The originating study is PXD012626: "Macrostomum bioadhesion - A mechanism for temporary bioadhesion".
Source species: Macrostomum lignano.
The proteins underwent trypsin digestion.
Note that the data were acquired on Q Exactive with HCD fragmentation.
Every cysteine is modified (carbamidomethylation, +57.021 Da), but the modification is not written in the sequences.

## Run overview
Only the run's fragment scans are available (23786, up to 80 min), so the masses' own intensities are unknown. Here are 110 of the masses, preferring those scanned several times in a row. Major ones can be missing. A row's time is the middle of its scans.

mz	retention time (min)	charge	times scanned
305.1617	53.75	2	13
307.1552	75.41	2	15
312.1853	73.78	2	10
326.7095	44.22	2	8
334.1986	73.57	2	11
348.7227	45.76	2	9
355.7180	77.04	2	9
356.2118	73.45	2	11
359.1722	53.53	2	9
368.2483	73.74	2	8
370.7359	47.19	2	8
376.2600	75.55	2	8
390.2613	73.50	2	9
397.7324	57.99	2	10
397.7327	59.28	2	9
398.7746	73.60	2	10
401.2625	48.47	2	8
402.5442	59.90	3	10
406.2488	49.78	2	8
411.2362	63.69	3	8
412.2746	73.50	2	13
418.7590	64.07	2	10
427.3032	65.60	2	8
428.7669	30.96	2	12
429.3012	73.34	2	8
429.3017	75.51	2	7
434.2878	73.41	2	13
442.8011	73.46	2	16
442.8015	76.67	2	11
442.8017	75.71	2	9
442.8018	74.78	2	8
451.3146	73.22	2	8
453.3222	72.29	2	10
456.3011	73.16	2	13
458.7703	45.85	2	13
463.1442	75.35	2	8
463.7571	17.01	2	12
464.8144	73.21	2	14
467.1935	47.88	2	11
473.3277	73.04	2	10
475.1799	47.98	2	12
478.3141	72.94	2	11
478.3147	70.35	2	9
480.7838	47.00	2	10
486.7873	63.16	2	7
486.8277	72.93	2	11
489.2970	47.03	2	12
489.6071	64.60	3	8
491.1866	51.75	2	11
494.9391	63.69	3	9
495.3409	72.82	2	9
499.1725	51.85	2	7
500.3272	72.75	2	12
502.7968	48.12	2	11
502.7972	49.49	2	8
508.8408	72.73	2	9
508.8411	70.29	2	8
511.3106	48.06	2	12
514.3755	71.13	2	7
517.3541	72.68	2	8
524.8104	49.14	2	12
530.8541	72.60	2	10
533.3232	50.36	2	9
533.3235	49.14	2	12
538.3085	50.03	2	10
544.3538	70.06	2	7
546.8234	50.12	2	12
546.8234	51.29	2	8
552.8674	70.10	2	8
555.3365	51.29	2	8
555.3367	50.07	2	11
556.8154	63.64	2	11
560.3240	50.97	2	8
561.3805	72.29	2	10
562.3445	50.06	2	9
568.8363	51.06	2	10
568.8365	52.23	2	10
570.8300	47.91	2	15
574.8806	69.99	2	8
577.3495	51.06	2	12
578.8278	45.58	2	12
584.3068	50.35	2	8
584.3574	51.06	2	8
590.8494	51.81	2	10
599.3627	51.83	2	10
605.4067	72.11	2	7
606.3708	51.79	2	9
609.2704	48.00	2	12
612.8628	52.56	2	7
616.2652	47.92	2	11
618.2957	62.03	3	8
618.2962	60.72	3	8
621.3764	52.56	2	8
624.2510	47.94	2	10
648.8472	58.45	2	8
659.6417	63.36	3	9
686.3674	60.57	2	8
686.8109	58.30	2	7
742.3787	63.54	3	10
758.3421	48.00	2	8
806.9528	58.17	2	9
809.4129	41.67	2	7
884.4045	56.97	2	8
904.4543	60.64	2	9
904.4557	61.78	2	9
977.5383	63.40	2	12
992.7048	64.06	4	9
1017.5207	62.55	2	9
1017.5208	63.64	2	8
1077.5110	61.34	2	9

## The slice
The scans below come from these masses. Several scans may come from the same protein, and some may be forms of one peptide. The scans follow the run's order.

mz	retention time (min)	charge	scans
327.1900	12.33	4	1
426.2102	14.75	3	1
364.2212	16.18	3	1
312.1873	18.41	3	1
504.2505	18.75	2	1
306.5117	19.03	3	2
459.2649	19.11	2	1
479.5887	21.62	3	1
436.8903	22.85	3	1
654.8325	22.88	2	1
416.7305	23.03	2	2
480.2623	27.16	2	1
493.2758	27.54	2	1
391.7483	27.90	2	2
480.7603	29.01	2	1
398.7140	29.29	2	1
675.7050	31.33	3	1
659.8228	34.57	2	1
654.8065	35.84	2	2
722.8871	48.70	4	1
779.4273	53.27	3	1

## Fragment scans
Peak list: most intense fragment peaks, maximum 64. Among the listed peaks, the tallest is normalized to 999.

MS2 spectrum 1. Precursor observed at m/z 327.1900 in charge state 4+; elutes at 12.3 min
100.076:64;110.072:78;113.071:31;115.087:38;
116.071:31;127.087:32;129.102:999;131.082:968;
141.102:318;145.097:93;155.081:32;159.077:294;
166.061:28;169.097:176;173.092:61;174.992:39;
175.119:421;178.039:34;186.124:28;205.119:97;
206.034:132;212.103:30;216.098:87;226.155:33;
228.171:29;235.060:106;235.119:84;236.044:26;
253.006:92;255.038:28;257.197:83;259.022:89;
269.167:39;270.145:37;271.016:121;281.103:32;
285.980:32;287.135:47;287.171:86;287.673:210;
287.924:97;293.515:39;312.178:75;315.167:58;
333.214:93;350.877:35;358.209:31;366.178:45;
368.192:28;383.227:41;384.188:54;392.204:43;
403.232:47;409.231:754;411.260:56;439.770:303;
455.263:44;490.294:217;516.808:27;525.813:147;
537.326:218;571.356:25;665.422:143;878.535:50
Peak identities:
y1+ 175.119
y2+ 312.178
y3+ 409.231
y3++ 205.119
y4+ 537.326
y4++ 269.167
y5+ 665.422
y5++ 333.214
y7++ 411.260
y8+ 878.535
y8++ 439.770
y8+++ 293.515
y9++ 490.294
y10++ 525.813
y10+++ 350.877
y11+++ 383.227
y11++++ 287.673
b2+ 159.077
y3-NH3+ 392.204
y10-H2O++ 516.808
a2+ 131.082
int AP-CO 141.102
int AT-CO 145.097
int AT-H2O 155.081
int AP 169.097
int AT 173.092
int TGG 216.098
int KP 226.155
int VK 228.171
int PH 235.119
int KK 257.197
int PAT 270.145
int ATGG 287.135
int TGGV 315.167
int PATGG 384.188
imm. H 110.072
y11++++ 13C 287.924
Proposed sequence: SAPATGGVKKPHR
Confidence in the match: firm

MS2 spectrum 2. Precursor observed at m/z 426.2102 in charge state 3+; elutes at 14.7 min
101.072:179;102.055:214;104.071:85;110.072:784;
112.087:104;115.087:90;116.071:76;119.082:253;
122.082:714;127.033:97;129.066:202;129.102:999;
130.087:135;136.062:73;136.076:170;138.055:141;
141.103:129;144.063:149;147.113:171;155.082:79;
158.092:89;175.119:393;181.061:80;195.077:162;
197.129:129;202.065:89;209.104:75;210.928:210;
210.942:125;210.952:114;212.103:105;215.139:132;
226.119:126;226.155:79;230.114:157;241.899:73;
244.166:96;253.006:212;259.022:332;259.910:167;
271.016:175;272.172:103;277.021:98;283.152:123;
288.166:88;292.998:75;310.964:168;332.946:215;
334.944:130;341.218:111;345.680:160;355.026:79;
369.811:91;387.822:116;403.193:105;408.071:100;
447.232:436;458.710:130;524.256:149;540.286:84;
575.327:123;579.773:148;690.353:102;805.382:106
Peak identities:
y1+ 175.119
y4+ 447.232
y5+ 575.327
y5++ 288.166
y6+ 690.353
y6++ 345.680
y7+ 805.382
y7++ 403.193
y9++ 524.256
b2+ 230.114
y1-NH3+ 158.092
y8-H2O++ 458.710
y10-NH3++ 579.773
b2-H2O+ 212.103
imm. Q 101.072
imm. E 102.055
imm. R-NH3 112.087
Proposed sequence: TQLEDDKGNTR
Confidence in the match: firm

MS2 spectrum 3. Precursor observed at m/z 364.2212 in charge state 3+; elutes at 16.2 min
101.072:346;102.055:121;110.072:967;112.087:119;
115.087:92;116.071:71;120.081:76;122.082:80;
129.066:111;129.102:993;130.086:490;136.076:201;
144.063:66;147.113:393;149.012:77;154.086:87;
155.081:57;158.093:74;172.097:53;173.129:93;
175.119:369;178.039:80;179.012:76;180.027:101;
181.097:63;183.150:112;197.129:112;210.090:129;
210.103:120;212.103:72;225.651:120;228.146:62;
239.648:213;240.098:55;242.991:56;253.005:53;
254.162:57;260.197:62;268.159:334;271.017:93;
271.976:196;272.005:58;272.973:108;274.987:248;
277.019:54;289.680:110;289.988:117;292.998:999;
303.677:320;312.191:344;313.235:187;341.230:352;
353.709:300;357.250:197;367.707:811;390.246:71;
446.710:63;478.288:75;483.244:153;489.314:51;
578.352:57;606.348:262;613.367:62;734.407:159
Peak identities:
y1+ 147.113
y2+ 260.197
y3+ 357.250
y6+ 613.367
b2+ 228.146
b3+ 341.230
b4+ 478.288
b4++ 239.648
b5++ 268.159
b6+ 606.348
b6++ 303.677
b7+ 734.407
b7++ 367.707
y1-H2O+ 129.102
y1-NH3+ 130.086
a3+ 313.235
a6+ 578.352
int GA 129.066
imm. Q 101.072
imm. H 110.072
imm. R-NH3 112.087
Proposed sequence: RALHGAQPLK
Confidence in the match: firm

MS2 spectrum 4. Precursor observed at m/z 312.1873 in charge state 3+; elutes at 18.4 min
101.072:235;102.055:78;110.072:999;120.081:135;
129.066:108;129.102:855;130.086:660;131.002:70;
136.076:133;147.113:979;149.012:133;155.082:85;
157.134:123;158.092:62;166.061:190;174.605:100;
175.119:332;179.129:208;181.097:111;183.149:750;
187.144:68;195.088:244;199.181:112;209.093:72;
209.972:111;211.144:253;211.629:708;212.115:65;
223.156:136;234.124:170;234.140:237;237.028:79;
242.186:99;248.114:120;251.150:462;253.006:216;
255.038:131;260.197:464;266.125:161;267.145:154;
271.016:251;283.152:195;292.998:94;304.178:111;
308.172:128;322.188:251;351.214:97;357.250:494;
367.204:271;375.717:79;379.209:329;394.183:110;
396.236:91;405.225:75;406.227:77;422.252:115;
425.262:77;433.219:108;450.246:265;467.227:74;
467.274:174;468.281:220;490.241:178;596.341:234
Relative to scan 3, the neutral mass is about 156.10 Da lighter. Shared peaks include that scan's y1+, y2+ and y3+. Moved by the same mass: scan 3's b4+ to 322.188 (b3+ here), b6+ to 450.246 (b5+ here).
Peak identities:
y1+ 147.113
y2+ 260.197
y3+ 357.250
y3++ 179.129
y7++ 375.717
b3+ 322.188
b4+ 379.209
b5+ 450.246
y1-H2O+ 129.102
y1-NH3+ 130.086
y2-H2O+ 242.186
y4-NH3+ 468.281
y6-NH3+ 596.341
y7-NH3++ 367.204
b3-H2O+ 304.178
a2+ 157.134
a4+ 351.214
a5+ 422.252
int HGA 266.125
int LHG 308.172
int HGAQ 394.183
imm. Q 101.072
imm. H 110.072
Proposed sequence: ALHGAQPLK
Confidence in the match: firm

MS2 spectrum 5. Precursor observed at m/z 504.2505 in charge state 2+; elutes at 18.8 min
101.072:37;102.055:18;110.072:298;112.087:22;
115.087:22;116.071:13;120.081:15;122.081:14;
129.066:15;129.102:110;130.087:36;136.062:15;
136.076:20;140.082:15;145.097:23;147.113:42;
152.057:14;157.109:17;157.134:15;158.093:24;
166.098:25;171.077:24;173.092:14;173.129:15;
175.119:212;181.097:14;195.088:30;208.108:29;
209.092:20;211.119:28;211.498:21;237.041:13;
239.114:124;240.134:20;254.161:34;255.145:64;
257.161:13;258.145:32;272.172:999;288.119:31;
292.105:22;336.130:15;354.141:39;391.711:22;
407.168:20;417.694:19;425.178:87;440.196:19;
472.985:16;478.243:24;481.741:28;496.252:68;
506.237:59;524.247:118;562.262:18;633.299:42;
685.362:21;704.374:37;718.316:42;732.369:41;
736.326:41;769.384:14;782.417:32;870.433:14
Peak identities:
y1+ 175.119
y2+ 272.172
y7+ 769.384
y8+ 870.433
b2+ 239.114
b3+ 354.141
b4+ 425.178
b5+ 524.247
b7+ 736.326
y1-H2O+ 157.109
y1-NH3+ 158.093
y2-H2O+ 254.161
y2-NH3+ 255.145
b3-H2O+ 336.130
b4-H2O+ 407.168
b5-H2O+ 506.237
b7-H2O+ 718.316
a2+ 211.119
a5+ 496.252
int TDA 288.119
imm. H 110.072
imm. R-NH3 112.087
Proposed sequence: HTDAVPDPR
Confidence in the match: firm

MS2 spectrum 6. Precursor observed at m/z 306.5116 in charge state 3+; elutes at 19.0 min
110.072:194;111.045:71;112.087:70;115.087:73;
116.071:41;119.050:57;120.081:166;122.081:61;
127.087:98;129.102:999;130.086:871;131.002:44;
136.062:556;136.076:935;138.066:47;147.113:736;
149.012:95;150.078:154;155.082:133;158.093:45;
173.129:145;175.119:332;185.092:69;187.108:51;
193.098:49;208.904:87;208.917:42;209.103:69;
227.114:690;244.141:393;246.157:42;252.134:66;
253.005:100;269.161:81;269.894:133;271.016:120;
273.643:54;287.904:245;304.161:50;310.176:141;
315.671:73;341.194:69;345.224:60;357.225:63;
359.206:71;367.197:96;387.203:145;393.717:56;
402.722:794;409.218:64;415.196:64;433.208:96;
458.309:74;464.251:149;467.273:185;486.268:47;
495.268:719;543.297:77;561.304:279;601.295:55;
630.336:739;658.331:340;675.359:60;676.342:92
Peak identities:
y1+ 147.113
y2+ 310.176
y3+ 367.197
y4+ 464.251
y5+ 561.304
y6++ 359.206
y7++ 402.722
b3+ 357.225
y1-H2O+ 129.102
y1-NH3+ 130.086
y7-H2O++ 393.717
a2+ 173.129
int PPG 252.134
int SRP 341.194
int PPGY 415.196
imm. R-NH3 112.087
imm. Y 136.076
Proposed sequence: LSRPPGYK
Confidence in the match: firm

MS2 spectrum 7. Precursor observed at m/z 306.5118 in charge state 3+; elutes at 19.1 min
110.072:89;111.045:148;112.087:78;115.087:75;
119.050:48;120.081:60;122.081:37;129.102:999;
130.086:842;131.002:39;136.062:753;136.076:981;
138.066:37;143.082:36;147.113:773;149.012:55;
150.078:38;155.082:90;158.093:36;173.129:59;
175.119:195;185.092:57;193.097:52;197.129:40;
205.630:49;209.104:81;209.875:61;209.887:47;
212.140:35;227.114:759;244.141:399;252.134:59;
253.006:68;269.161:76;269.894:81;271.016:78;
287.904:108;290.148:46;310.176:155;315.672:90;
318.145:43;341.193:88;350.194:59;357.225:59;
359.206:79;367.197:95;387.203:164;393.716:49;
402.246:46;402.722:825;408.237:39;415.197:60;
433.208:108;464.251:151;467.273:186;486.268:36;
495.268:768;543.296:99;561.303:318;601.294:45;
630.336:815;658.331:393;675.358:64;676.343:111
Same precursor as scan 6 and at about the same time. Shared peaks include that scan's b3+, y1+, y2+, y3+, y4+, y5+, y6++ and y7++.
Peak identities:
y1+ 147.113
y2+ 310.176
y3+ 367.197
y4+ 464.251
y5+ 561.303
y6++ 359.206
y7++ 402.722
b3+ 357.225
y1-H2O+ 129.102
y1-NH3+ 130.086
y7-H2O++ 393.716
a2+ 173.129
int PPG 252.134
int PGY 318.145
int SRP 341.193
int RPPG 408.237
int PPGY 415.197
imm. R-NH3 112.087
imm. Y 136.076
Proposed sequence: LSRPPGYK
Confidence in the match: firm

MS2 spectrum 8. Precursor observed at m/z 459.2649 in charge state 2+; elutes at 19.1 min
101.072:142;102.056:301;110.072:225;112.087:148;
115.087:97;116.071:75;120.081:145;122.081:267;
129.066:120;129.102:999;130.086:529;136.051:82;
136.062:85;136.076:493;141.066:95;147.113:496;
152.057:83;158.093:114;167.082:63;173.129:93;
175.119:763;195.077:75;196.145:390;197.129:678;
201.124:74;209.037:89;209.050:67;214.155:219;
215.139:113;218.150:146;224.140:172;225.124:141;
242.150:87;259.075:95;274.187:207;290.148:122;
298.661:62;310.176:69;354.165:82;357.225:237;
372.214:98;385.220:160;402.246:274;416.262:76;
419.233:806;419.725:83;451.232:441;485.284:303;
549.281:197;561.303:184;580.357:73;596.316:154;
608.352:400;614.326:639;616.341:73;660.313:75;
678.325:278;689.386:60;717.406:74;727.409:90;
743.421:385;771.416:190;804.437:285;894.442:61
The same neutral mass as scan 7, in a different charge state and at about the same time. The peaks in common include that scan's b3+, y1+, y2+ and y5+.
Peak identities:
y1+ 147.113
y2+ 310.176
y5+ 561.303
y6+ 717.406
y7+ 804.437
b2+ 201.124
b3+ 357.225
b6+ 608.352
b7+ 771.416
y1-H2O+ 129.102
y1-NH3+ 130.086
a2+ 173.129
a6+ 580.357
a7+ 743.421
imm. R-NH3 112.087
imm. Y 136.076
Proposed sequence: LSRPPGYK
Confidence in the match: firm

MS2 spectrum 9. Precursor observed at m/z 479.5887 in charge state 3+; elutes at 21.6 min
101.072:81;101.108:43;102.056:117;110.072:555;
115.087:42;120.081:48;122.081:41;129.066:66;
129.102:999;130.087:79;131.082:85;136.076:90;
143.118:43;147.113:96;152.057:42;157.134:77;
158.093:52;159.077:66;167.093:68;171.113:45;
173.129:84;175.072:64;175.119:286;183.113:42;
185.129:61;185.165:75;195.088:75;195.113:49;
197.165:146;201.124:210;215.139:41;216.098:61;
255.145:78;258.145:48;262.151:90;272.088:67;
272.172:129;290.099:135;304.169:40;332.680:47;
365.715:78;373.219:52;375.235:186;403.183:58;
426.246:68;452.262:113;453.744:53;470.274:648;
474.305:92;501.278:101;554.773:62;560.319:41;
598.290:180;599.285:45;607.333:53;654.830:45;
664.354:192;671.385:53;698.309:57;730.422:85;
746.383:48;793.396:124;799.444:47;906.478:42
Peak identities:
y1+ 175.119
y2+ 272.172
y3+ 373.219
y4+ 470.274
y5+ 607.333
y5++ 304.169
y6+ 664.354
y6++ 332.680
y7+ 793.396
y8+ 906.478
y8++ 453.744
y10++ 554.773
y11++ 598.290
y12++ 654.830
y1-NH3+ 158.093
y2-NH3+ 255.145
y4-H2O+ 452.262
a1+ 101.108
int SSD-H2O 272.088
int SSD 290.099
int ISSD 403.183
imm. E 102.056
imm. H 110.072
Proposed sequence: KISSDLEGHPTPR
Confidence in the match: firm

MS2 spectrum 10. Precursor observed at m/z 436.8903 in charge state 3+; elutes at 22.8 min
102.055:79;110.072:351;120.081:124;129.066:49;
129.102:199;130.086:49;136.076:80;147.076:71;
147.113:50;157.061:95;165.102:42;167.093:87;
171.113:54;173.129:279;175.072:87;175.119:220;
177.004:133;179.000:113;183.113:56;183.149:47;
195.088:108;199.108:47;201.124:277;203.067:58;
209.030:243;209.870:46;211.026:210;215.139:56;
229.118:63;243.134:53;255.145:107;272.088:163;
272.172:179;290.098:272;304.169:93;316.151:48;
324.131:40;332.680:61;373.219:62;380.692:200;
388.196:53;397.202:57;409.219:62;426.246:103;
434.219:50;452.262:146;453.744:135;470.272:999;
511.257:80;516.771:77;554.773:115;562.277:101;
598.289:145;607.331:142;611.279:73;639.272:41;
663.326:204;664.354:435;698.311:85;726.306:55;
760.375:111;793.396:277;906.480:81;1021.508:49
Relative to scan 9, this peptide measures about 128.10 Da lighter. Recurring here: that scan's y5++, y6+, y6++, y7+, y8+, y8++, y10++ and y11++.
Peak identities:
y1+ 175.119
y2+ 272.172
y3+ 373.219
y4+ 470.272
y5+ 607.331
y5++ 304.169
y6+ 664.354
y6++ 332.680
y7+ 793.396
y7++ 397.202
y8+ 906.480
y8++ 453.744
y9+ 1021.508
y9++ 511.257
y10++ 554.773
y11++ 598.289
b2+ 201.124
y2-NH3+ 255.145
y4-H2O+ 452.262
y7-H2O++ 388.196
b2-H2O+ 183.113
a2+ 173.129
int SS-CO 147.076
int SS-H2O 157.061
int GH-CO 167.093
int PT-CO 171.113
int SS 175.072
int GH 195.088
int PT 199.108
int SD 203.067
int LE-CO 215.139
int DL 229.118
int LE 243.134
int SSD-H2O 272.088
int SSD 290.098
int SDL 316.151
int EGH 324.131
imm. E 102.055
imm. H 110.072
Proposed sequence: ISSDLEGHPTPR
Confidence in the match: firm

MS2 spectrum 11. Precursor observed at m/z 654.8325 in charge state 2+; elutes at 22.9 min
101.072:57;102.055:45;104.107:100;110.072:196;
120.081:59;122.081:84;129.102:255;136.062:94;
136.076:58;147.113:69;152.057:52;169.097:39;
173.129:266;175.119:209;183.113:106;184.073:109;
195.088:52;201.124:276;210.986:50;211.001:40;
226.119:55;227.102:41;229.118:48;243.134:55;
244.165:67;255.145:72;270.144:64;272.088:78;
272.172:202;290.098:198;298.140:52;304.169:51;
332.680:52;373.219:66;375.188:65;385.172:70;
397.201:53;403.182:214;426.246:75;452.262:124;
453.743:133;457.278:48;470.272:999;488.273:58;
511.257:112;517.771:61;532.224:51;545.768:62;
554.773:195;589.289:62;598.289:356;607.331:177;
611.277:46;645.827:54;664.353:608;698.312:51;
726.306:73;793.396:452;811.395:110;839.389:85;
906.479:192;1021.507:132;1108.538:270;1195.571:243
The same neutral mass as scan 10, in a different charge state and at about the same time. Recurring here: scan 10's y7+, y7++, y8+, y8++, y9+, y9++, y10++ and y11++.
Peak identities:
y1+ 175.119
y2+ 272.172
y3+ 373.219
y4+ 470.272
y5+ 607.331
y6+ 664.353
y6++ 332.680
y7+ 793.396
y7++ 397.201
y8+ 906.479
y8++ 453.743
y9+ 1021.507
y9++ 511.257
y10+ 1108.538
y10++ 554.773
y11+ 1195.571
y11++ 598.289
b2+ 201.124
b4+ 403.182
b8+ 839.389
y2-NH3+ 255.145
y4-H2O+ 452.262
y10-H2O++ 545.768
y11-H2O++ 589.289
b2-H2O+ 183.113
b3-H2O+ 270.144
b4-H2O+ 385.172
a2+ 173.129
a4+ 375.188
a8+ 811.395
parent-H2O++ 645.827
int GH 195.088
int DL 229.118
int LE 243.134
int SSD-H2O 272.088
int SSD 290.098
imm. E 102.055
imm. H 110.072
Proposed sequence: ISSDLEGHPTPR
Confidence in the match: firm

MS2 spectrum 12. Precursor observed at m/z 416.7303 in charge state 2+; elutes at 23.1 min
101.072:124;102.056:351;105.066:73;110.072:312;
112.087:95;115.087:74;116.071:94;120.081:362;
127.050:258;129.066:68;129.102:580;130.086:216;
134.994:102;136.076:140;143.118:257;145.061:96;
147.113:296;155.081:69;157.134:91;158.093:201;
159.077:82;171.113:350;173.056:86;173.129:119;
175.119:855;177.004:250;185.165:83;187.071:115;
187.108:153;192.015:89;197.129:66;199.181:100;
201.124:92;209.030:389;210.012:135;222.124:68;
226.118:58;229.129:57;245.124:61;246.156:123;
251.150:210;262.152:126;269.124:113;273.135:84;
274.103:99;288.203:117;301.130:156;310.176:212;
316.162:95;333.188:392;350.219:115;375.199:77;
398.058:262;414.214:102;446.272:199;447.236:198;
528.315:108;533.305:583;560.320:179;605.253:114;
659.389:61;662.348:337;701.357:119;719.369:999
Peak identities:
y1+ 175.119
y2+ 262.152
y3+ 333.188
y4+ 446.272
y5+ 533.305
y6+ 662.348
y7+ 719.369
b2+ 171.113
y1-NH3+ 158.093
y2-NH3+ 245.124
y3-NH3+ 316.162
y7-H2O+ 701.357
a2+ 143.118
int GES 274.103
imm. E 102.056
imm. R-NH3 112.087
Proposed sequence: LGESIASR
Confidence in the match: firm

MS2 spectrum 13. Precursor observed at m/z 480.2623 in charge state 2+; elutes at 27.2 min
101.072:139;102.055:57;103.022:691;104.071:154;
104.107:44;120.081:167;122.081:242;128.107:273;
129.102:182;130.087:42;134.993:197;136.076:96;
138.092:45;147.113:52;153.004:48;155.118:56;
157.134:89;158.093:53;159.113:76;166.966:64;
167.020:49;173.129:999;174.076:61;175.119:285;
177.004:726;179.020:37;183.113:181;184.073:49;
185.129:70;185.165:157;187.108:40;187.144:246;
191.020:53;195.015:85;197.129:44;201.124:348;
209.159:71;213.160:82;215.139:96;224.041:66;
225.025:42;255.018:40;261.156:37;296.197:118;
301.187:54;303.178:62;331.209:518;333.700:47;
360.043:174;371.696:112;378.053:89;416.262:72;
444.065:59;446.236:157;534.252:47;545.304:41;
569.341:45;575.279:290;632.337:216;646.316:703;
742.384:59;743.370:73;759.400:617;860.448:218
Peak identities:
y1+ 175.119
y3+ 331.209
y4+ 446.236
y5+ 575.279
y6+ 646.316
y7+ 759.400
y8+ 860.448
b2+ 201.124
y1-NH3+ 158.093
b2-H2O+ 183.113
b3-H2O+ 296.197
a2+ 173.129
int LA-CO 157.134
int LA 185.129
int TL-CO 187.144
int TL-H2O 197.129
int TL 215.139
imm. E 102.055
Proposed sequence: VTLAEDGVR
Confidence in the match: firm

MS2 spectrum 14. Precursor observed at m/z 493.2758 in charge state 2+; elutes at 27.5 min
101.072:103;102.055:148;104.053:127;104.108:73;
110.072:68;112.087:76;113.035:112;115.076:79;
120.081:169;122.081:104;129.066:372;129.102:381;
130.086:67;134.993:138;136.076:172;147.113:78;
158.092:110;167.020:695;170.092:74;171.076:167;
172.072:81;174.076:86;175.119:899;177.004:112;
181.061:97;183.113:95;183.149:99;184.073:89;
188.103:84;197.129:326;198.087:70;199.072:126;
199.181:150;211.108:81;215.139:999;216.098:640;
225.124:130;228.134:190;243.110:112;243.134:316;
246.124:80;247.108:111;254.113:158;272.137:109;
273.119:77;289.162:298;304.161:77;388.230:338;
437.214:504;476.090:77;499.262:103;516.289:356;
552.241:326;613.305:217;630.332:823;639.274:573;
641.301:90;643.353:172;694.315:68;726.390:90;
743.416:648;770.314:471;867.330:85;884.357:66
Peak identities:
y1+ 175.119
y2+ 289.162
y3+ 388.230
y4+ 516.289
y5+ 630.332
y6+ 743.416
b2+ 243.134
y1-NH3+ 158.092
y2-NH3+ 272.137
y4-NH3+ 499.262
y5-NH3+ 613.305
y6-NH3+ 726.390
b2-H2O+ 225.124
a1+ 102.055
a2+ 215.139
imm. Q 101.072
imm. R-NH3 112.087
Proposed sequence: ELLNQVNR
Confidence in the match: firm
Apparently also in the isolation window: TNMSDFDR/2 at m/z 493.21, with b2+ 216.098, y3+ 437.214, y4+ 552.241, y5+ 639.274, y6+ 770.314, y7+ 884.357

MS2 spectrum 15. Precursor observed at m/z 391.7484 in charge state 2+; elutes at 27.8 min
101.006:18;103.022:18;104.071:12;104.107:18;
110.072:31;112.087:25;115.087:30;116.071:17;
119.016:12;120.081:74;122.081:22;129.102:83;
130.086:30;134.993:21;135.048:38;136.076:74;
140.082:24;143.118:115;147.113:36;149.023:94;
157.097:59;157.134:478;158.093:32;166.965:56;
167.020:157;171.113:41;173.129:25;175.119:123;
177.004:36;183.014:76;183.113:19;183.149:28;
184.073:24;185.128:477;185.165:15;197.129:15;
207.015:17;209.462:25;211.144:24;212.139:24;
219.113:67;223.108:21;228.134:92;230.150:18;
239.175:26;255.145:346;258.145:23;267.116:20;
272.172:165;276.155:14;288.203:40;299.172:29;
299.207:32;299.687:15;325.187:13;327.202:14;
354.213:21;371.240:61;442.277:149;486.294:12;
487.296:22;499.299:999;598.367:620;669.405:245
Peak identities:
y1+ 175.119
y2+ 272.172
y3+ 371.240
y4+ 442.277
y5+ 499.299
y6+ 598.367
y6++ 299.687
y7+ 669.405
b2+ 185.128
y1-NH3+ 158.093
y2-NH3+ 255.145
y3-NH3+ 354.213
a2+ 157.134
int VG-CO 129.102
int AV-CO 143.118
int VG 157.097
int AV 171.113
int VP 197.129
int AVG 228.134
int AVGA 299.172
int GAVP 325.187
int VGAV 327.202
imm. R-NH3 112.087
Proposed sequence: LAVGAVPR
Confidence in the match: firm

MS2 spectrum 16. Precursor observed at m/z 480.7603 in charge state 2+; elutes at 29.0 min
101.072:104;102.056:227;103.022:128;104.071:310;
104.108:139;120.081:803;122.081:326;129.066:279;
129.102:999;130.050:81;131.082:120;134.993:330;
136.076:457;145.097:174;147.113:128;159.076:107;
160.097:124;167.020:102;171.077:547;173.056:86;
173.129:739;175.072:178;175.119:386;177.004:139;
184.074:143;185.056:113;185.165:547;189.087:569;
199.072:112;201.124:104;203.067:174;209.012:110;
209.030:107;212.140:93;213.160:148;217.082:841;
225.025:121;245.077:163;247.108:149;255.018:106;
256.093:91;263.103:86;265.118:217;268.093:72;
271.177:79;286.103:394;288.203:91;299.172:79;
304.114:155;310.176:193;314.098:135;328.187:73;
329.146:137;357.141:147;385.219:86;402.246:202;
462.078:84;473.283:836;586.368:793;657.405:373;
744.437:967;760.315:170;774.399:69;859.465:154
Peak identities:
y1+ 175.119
y2+ 288.203
y3+ 402.246
y4+ 473.283
y5+ 586.368
y6+ 657.405
y7+ 744.437
y8+ 859.465
b2+ 217.082
b3+ 304.114
y2-NH3+ 271.177
y3-NH3+ 385.219
b2-H2O+ 199.072
b3-H2O+ 286.103
b4-H2O+ 357.141
a2+ 189.087
int LAN 299.172
Proposed sequence: TDSALANIR
Confidence in the match: firm

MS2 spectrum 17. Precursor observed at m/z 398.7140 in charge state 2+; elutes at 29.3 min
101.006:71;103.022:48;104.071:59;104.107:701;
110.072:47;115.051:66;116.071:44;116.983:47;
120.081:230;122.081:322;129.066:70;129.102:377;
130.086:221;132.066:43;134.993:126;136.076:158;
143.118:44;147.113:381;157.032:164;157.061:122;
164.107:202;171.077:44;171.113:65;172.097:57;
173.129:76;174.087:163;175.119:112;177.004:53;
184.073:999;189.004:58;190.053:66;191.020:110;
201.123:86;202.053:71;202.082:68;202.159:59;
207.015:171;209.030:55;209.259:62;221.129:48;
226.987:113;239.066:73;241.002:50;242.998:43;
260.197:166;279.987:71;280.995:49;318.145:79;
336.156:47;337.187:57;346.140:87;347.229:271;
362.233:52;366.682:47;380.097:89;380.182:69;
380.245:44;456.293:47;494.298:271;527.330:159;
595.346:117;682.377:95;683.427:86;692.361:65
Peak identities:
y1+ 147.113
y2+ 260.197
y3+ 347.229
y4+ 494.298
y5+ 595.346
y6+ 682.377
b2+ 202.082
y1-H2O+ 129.102
y1-NH3+ 130.086
b2-H2O+ 184.073
a2+ 174.087
int STF-H2O 318.145
int STF 336.156
imm. F 120.081
Proposed sequence: NSTFSLK
Confidence in the match: firm

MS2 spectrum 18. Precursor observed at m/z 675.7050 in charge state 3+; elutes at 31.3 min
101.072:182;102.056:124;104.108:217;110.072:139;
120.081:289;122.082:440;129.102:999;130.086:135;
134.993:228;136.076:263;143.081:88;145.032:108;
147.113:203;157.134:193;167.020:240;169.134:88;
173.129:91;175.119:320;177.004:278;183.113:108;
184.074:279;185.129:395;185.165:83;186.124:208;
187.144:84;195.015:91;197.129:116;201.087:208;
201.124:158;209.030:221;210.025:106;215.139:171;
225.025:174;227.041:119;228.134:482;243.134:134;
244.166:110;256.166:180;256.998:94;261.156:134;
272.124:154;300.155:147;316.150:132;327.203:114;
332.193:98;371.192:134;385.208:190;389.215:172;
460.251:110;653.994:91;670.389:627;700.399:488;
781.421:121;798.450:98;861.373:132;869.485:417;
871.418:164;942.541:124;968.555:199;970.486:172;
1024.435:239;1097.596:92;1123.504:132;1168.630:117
Peak identities:
y1+ 175.119
y6+ 700.399
y9+ 942.541
b7+ 871.418
b8+ 970.486
a1+ 102.056
a2+ 201.124
Proposed sequence: EVLRDEEVIGGKPVTVER
Confidence in the match: good

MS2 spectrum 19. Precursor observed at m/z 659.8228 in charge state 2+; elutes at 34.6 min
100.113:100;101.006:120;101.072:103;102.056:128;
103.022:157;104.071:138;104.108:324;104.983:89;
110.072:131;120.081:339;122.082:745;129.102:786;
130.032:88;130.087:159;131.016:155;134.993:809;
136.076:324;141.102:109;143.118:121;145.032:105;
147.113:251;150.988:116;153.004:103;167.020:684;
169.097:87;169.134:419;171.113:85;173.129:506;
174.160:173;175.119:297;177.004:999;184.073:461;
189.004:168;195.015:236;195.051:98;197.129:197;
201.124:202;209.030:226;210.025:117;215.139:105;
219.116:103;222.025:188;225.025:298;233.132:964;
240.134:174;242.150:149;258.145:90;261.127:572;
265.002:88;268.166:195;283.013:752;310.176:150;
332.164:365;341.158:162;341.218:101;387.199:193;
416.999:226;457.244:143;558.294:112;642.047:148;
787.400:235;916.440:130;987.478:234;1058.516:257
Peak identities:
y1+ 147.113
y2+ 310.176
y3+ 457.244
y4+ 558.294
y7+ 787.400
y8+ 916.440
y9+ 987.478
y10+ 1058.516
b2+ 261.127
b3+ 332.164
y1-H2O+ 129.102
y1-NH3+ 130.087
b2-CH4SO+ 197.129
b3-CH4SO+ 268.166
a2+ 233.132
imm. E 102.056
imm. F 120.081
imm. Y 136.076
Proposed sequence: M(ox)LAAEGATTFYK
Confidence in the match: firm

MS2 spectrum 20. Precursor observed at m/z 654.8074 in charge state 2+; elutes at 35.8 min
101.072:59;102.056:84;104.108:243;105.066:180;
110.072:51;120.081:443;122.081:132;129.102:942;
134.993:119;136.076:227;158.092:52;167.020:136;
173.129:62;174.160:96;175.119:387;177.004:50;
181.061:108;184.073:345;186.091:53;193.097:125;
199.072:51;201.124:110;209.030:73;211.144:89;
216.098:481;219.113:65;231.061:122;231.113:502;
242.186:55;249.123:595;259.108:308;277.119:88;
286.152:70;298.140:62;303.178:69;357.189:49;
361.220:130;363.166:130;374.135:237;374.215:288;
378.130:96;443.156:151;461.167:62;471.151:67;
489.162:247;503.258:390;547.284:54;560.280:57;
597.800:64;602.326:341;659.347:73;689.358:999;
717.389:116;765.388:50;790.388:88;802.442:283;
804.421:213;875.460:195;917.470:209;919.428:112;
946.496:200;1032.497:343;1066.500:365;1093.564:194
Peak identities:
y1+ 175.119
y2+ 303.178
y3+ 374.215
y4+ 503.258
y5+ 602.326
y6+ 689.358
y7+ 802.442
y8+ 917.470
y9+ 1032.497
b2+ 277.119
y1-NH3+ 158.092
y2-NH3+ 286.152
y3-NH3+ 357.189
b2-H2O+ 259.108
b3-H2O+ 374.135
b4-H2O+ 489.162
a1+ 102.056
a2+ 249.123
int LS-CO 173.129
int LS 201.124
int DD 231.061
int FDD 378.130
imm. Q 101.072
imm. F 120.081
Proposed sequence: EFDDLSVEAQR
Confidence in the match: firm
Apparently also in the isolation window: IKFEMEQNLR/2 at m/z 654.34, with b2+ 242.186, y5+ 659.347, y6+ 790.388, y7+ 919.428, y8+ 1066.500

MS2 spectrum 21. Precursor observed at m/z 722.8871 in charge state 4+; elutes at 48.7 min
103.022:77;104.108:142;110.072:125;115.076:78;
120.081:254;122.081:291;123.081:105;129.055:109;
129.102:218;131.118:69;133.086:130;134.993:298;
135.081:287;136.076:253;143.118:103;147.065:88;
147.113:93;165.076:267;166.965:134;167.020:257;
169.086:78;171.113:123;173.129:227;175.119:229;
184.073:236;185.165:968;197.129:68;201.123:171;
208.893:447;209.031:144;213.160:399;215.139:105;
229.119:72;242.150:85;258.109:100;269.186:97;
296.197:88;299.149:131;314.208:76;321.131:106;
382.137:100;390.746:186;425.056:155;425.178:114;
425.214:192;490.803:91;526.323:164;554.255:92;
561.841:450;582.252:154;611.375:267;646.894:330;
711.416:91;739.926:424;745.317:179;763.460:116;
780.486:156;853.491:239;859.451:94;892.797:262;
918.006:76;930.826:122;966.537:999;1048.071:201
Peak identities:
y1+ 175.119
y7+ 780.486
y7++ 390.746
y9++ 490.803
y10++ 526.323
y11++ 561.841
y12++ 611.375
y13++ 646.894
y14++ 711.416
y15++ 739.926
y18++ 853.491
y19++ 918.006
y20++ 966.537
y21++ 1048.071
y26+++ 892.797
b2+ 213.160
b3+ 314.208
y7-NH3+ 763.460
b3-H2O+ 296.197
a2+ 185.165
int GL-CO 143.118
int GL 171.113
int TV-CO 173.129
int VP 197.129
int TV 201.123
int LT 215.139
int VE 229.119
int AVA 242.150
int GEA 258.109
int EDH 382.137
imm. H 110.072
imm. Y 136.076
Proposed sequence: VLTVEDHYPEGGLGEAVAASLPGVPVRR
Confidence in the match: firm

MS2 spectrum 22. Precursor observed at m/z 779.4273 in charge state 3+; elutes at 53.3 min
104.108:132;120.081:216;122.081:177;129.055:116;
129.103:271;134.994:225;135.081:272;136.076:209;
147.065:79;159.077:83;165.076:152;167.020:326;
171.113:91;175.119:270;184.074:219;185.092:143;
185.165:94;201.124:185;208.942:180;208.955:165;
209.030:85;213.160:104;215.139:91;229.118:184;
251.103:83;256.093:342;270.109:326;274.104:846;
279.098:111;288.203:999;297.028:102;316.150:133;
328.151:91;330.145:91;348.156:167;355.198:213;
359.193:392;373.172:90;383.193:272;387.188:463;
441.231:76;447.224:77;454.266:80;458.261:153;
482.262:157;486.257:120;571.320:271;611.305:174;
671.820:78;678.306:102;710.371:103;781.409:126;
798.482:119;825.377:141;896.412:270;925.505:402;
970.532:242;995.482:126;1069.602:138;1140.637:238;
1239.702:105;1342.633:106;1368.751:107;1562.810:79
Peak identities:
y1+ 175.119
y2+ 288.203
y5+ 571.320
y7+ 798.482
y9+ 970.532
y10+ 1069.602
y11+ 1140.637
y12+ 1239.702
y13+ 1368.751
y18++ 925.505
b2+ 159.077
b3+ 274.104
b4+ 387.188
b5+ 486.257
b3-H2O+ 256.093
a4+ 359.193
a5+ 458.261
int PGD 270.109
int SDL 316.150
int PGDI 383.193
int PGDIV 482.262
int PGDIVE 611.305
Proposed sequence: ASDLVPGDIVEVAVGDKVPADIR selected as M+1
Confidence in the match: firm

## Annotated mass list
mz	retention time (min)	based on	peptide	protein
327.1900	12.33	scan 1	SAPATGGVKKPHR	Histone H3 (A0A267ER72)
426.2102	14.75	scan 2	TQLEDDKGNTR	Golgi-associated plant pathogenesis-related protein 1 (A0A267EIY9)
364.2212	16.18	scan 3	RALHGAQPLK	Golgi-associated plant pathogenesis-related protein 1 (A0A267EIY9)
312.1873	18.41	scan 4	ALHGAQPLK	Golgi-associated plant pathogenesis-related protein 1 (A0A267EIY9)
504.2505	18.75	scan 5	HTDAVPDPR	Calcium-transporting ATPase (A0A1I8HXM0)
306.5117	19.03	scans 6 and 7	LSRPPGYK	transketolase (A0A267FS13)
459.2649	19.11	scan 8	LSRPPGYK	transketolase (A0A267FS13)
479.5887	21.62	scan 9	KISSDLEGHPTPR	transketolase (A0A267FS13)
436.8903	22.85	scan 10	ISSDLEGHPTPR	transketolase (A0A267FS13)
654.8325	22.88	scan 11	ISSDLEGHPTPR	transketolase (A0A267FS13)
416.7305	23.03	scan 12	LGESIASR	Golgi-associated plant pathogenesis-related protein 1 (A0A267EIY9)
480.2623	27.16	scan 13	VTLAEDGVR	Phosphate carrier protein, mitochondrial (A0A1I8IM90)
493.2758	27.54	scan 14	ELLNQVNR	Golgi-associated plant pathogenesis-related protein 1 (A0A267EIY9)
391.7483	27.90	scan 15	LAVGAVPR	transketolase (A0A267FS13)
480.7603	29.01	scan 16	TDSALANIR	transketolase (A0A267FS13)
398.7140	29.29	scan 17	NSTFSLK	transketolase (A0A267FS13)
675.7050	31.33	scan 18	EVLRDEEVIGGKPVTVER	Golgi-associated plant pathogenesis-related protein 1 (A0A267EIY9)
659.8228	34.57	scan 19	M(ox)LAAEGATTFYK	Phosphate carrier protein, mitochondrial (A0A1I8IM90)
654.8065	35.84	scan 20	EFDDLSVEAQR	Calcium-transporting ATPase (A0A1I8HXM0)
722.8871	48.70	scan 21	VLTVEDHYPEGGLGEAVAASLPGVPVRR	transketolase (A0A267FS13)
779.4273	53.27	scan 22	ASDLVPGDIVEVAVGDKVPADIR selected as M+1	Calcium-transporting ATPase (A0A1I8HXM0)

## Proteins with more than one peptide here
- Scans 2, 3, 4, 12, 14 and 18: 6 peptides of Golgi-associated plant pathogenesis-related protein 1 (BOX15_Mlig033836g1, A0A267EIY9). These scans cover residues 50-59, 195-212, 215-225, 270-277 and 322-329 of its 420 residues.
- Scans 5, 20 and 22: 3 peptides of Calcium-transporting ATPase (A0A1I8HXM0). These scans cover residues 178-200, 226-234 and 684-694 of its 1024 residues.
- Scans 6, 7, 8, 9, 10, 11, 15, 16, 17 and 21: 7 peptides of transketolase (BOX15_Mlig009967g1, A0A267FS13). These scans cover residues 58-70, 225-233, 267-274, 308-314 and 520-555 of its 582 residues.
- Scans 13 and 19: 2 peptides of Phosphate carrier protein, mitochondrial (A0A1I8IM90). These scans cover residues 217-225 and 315-326 of its 1106 residues.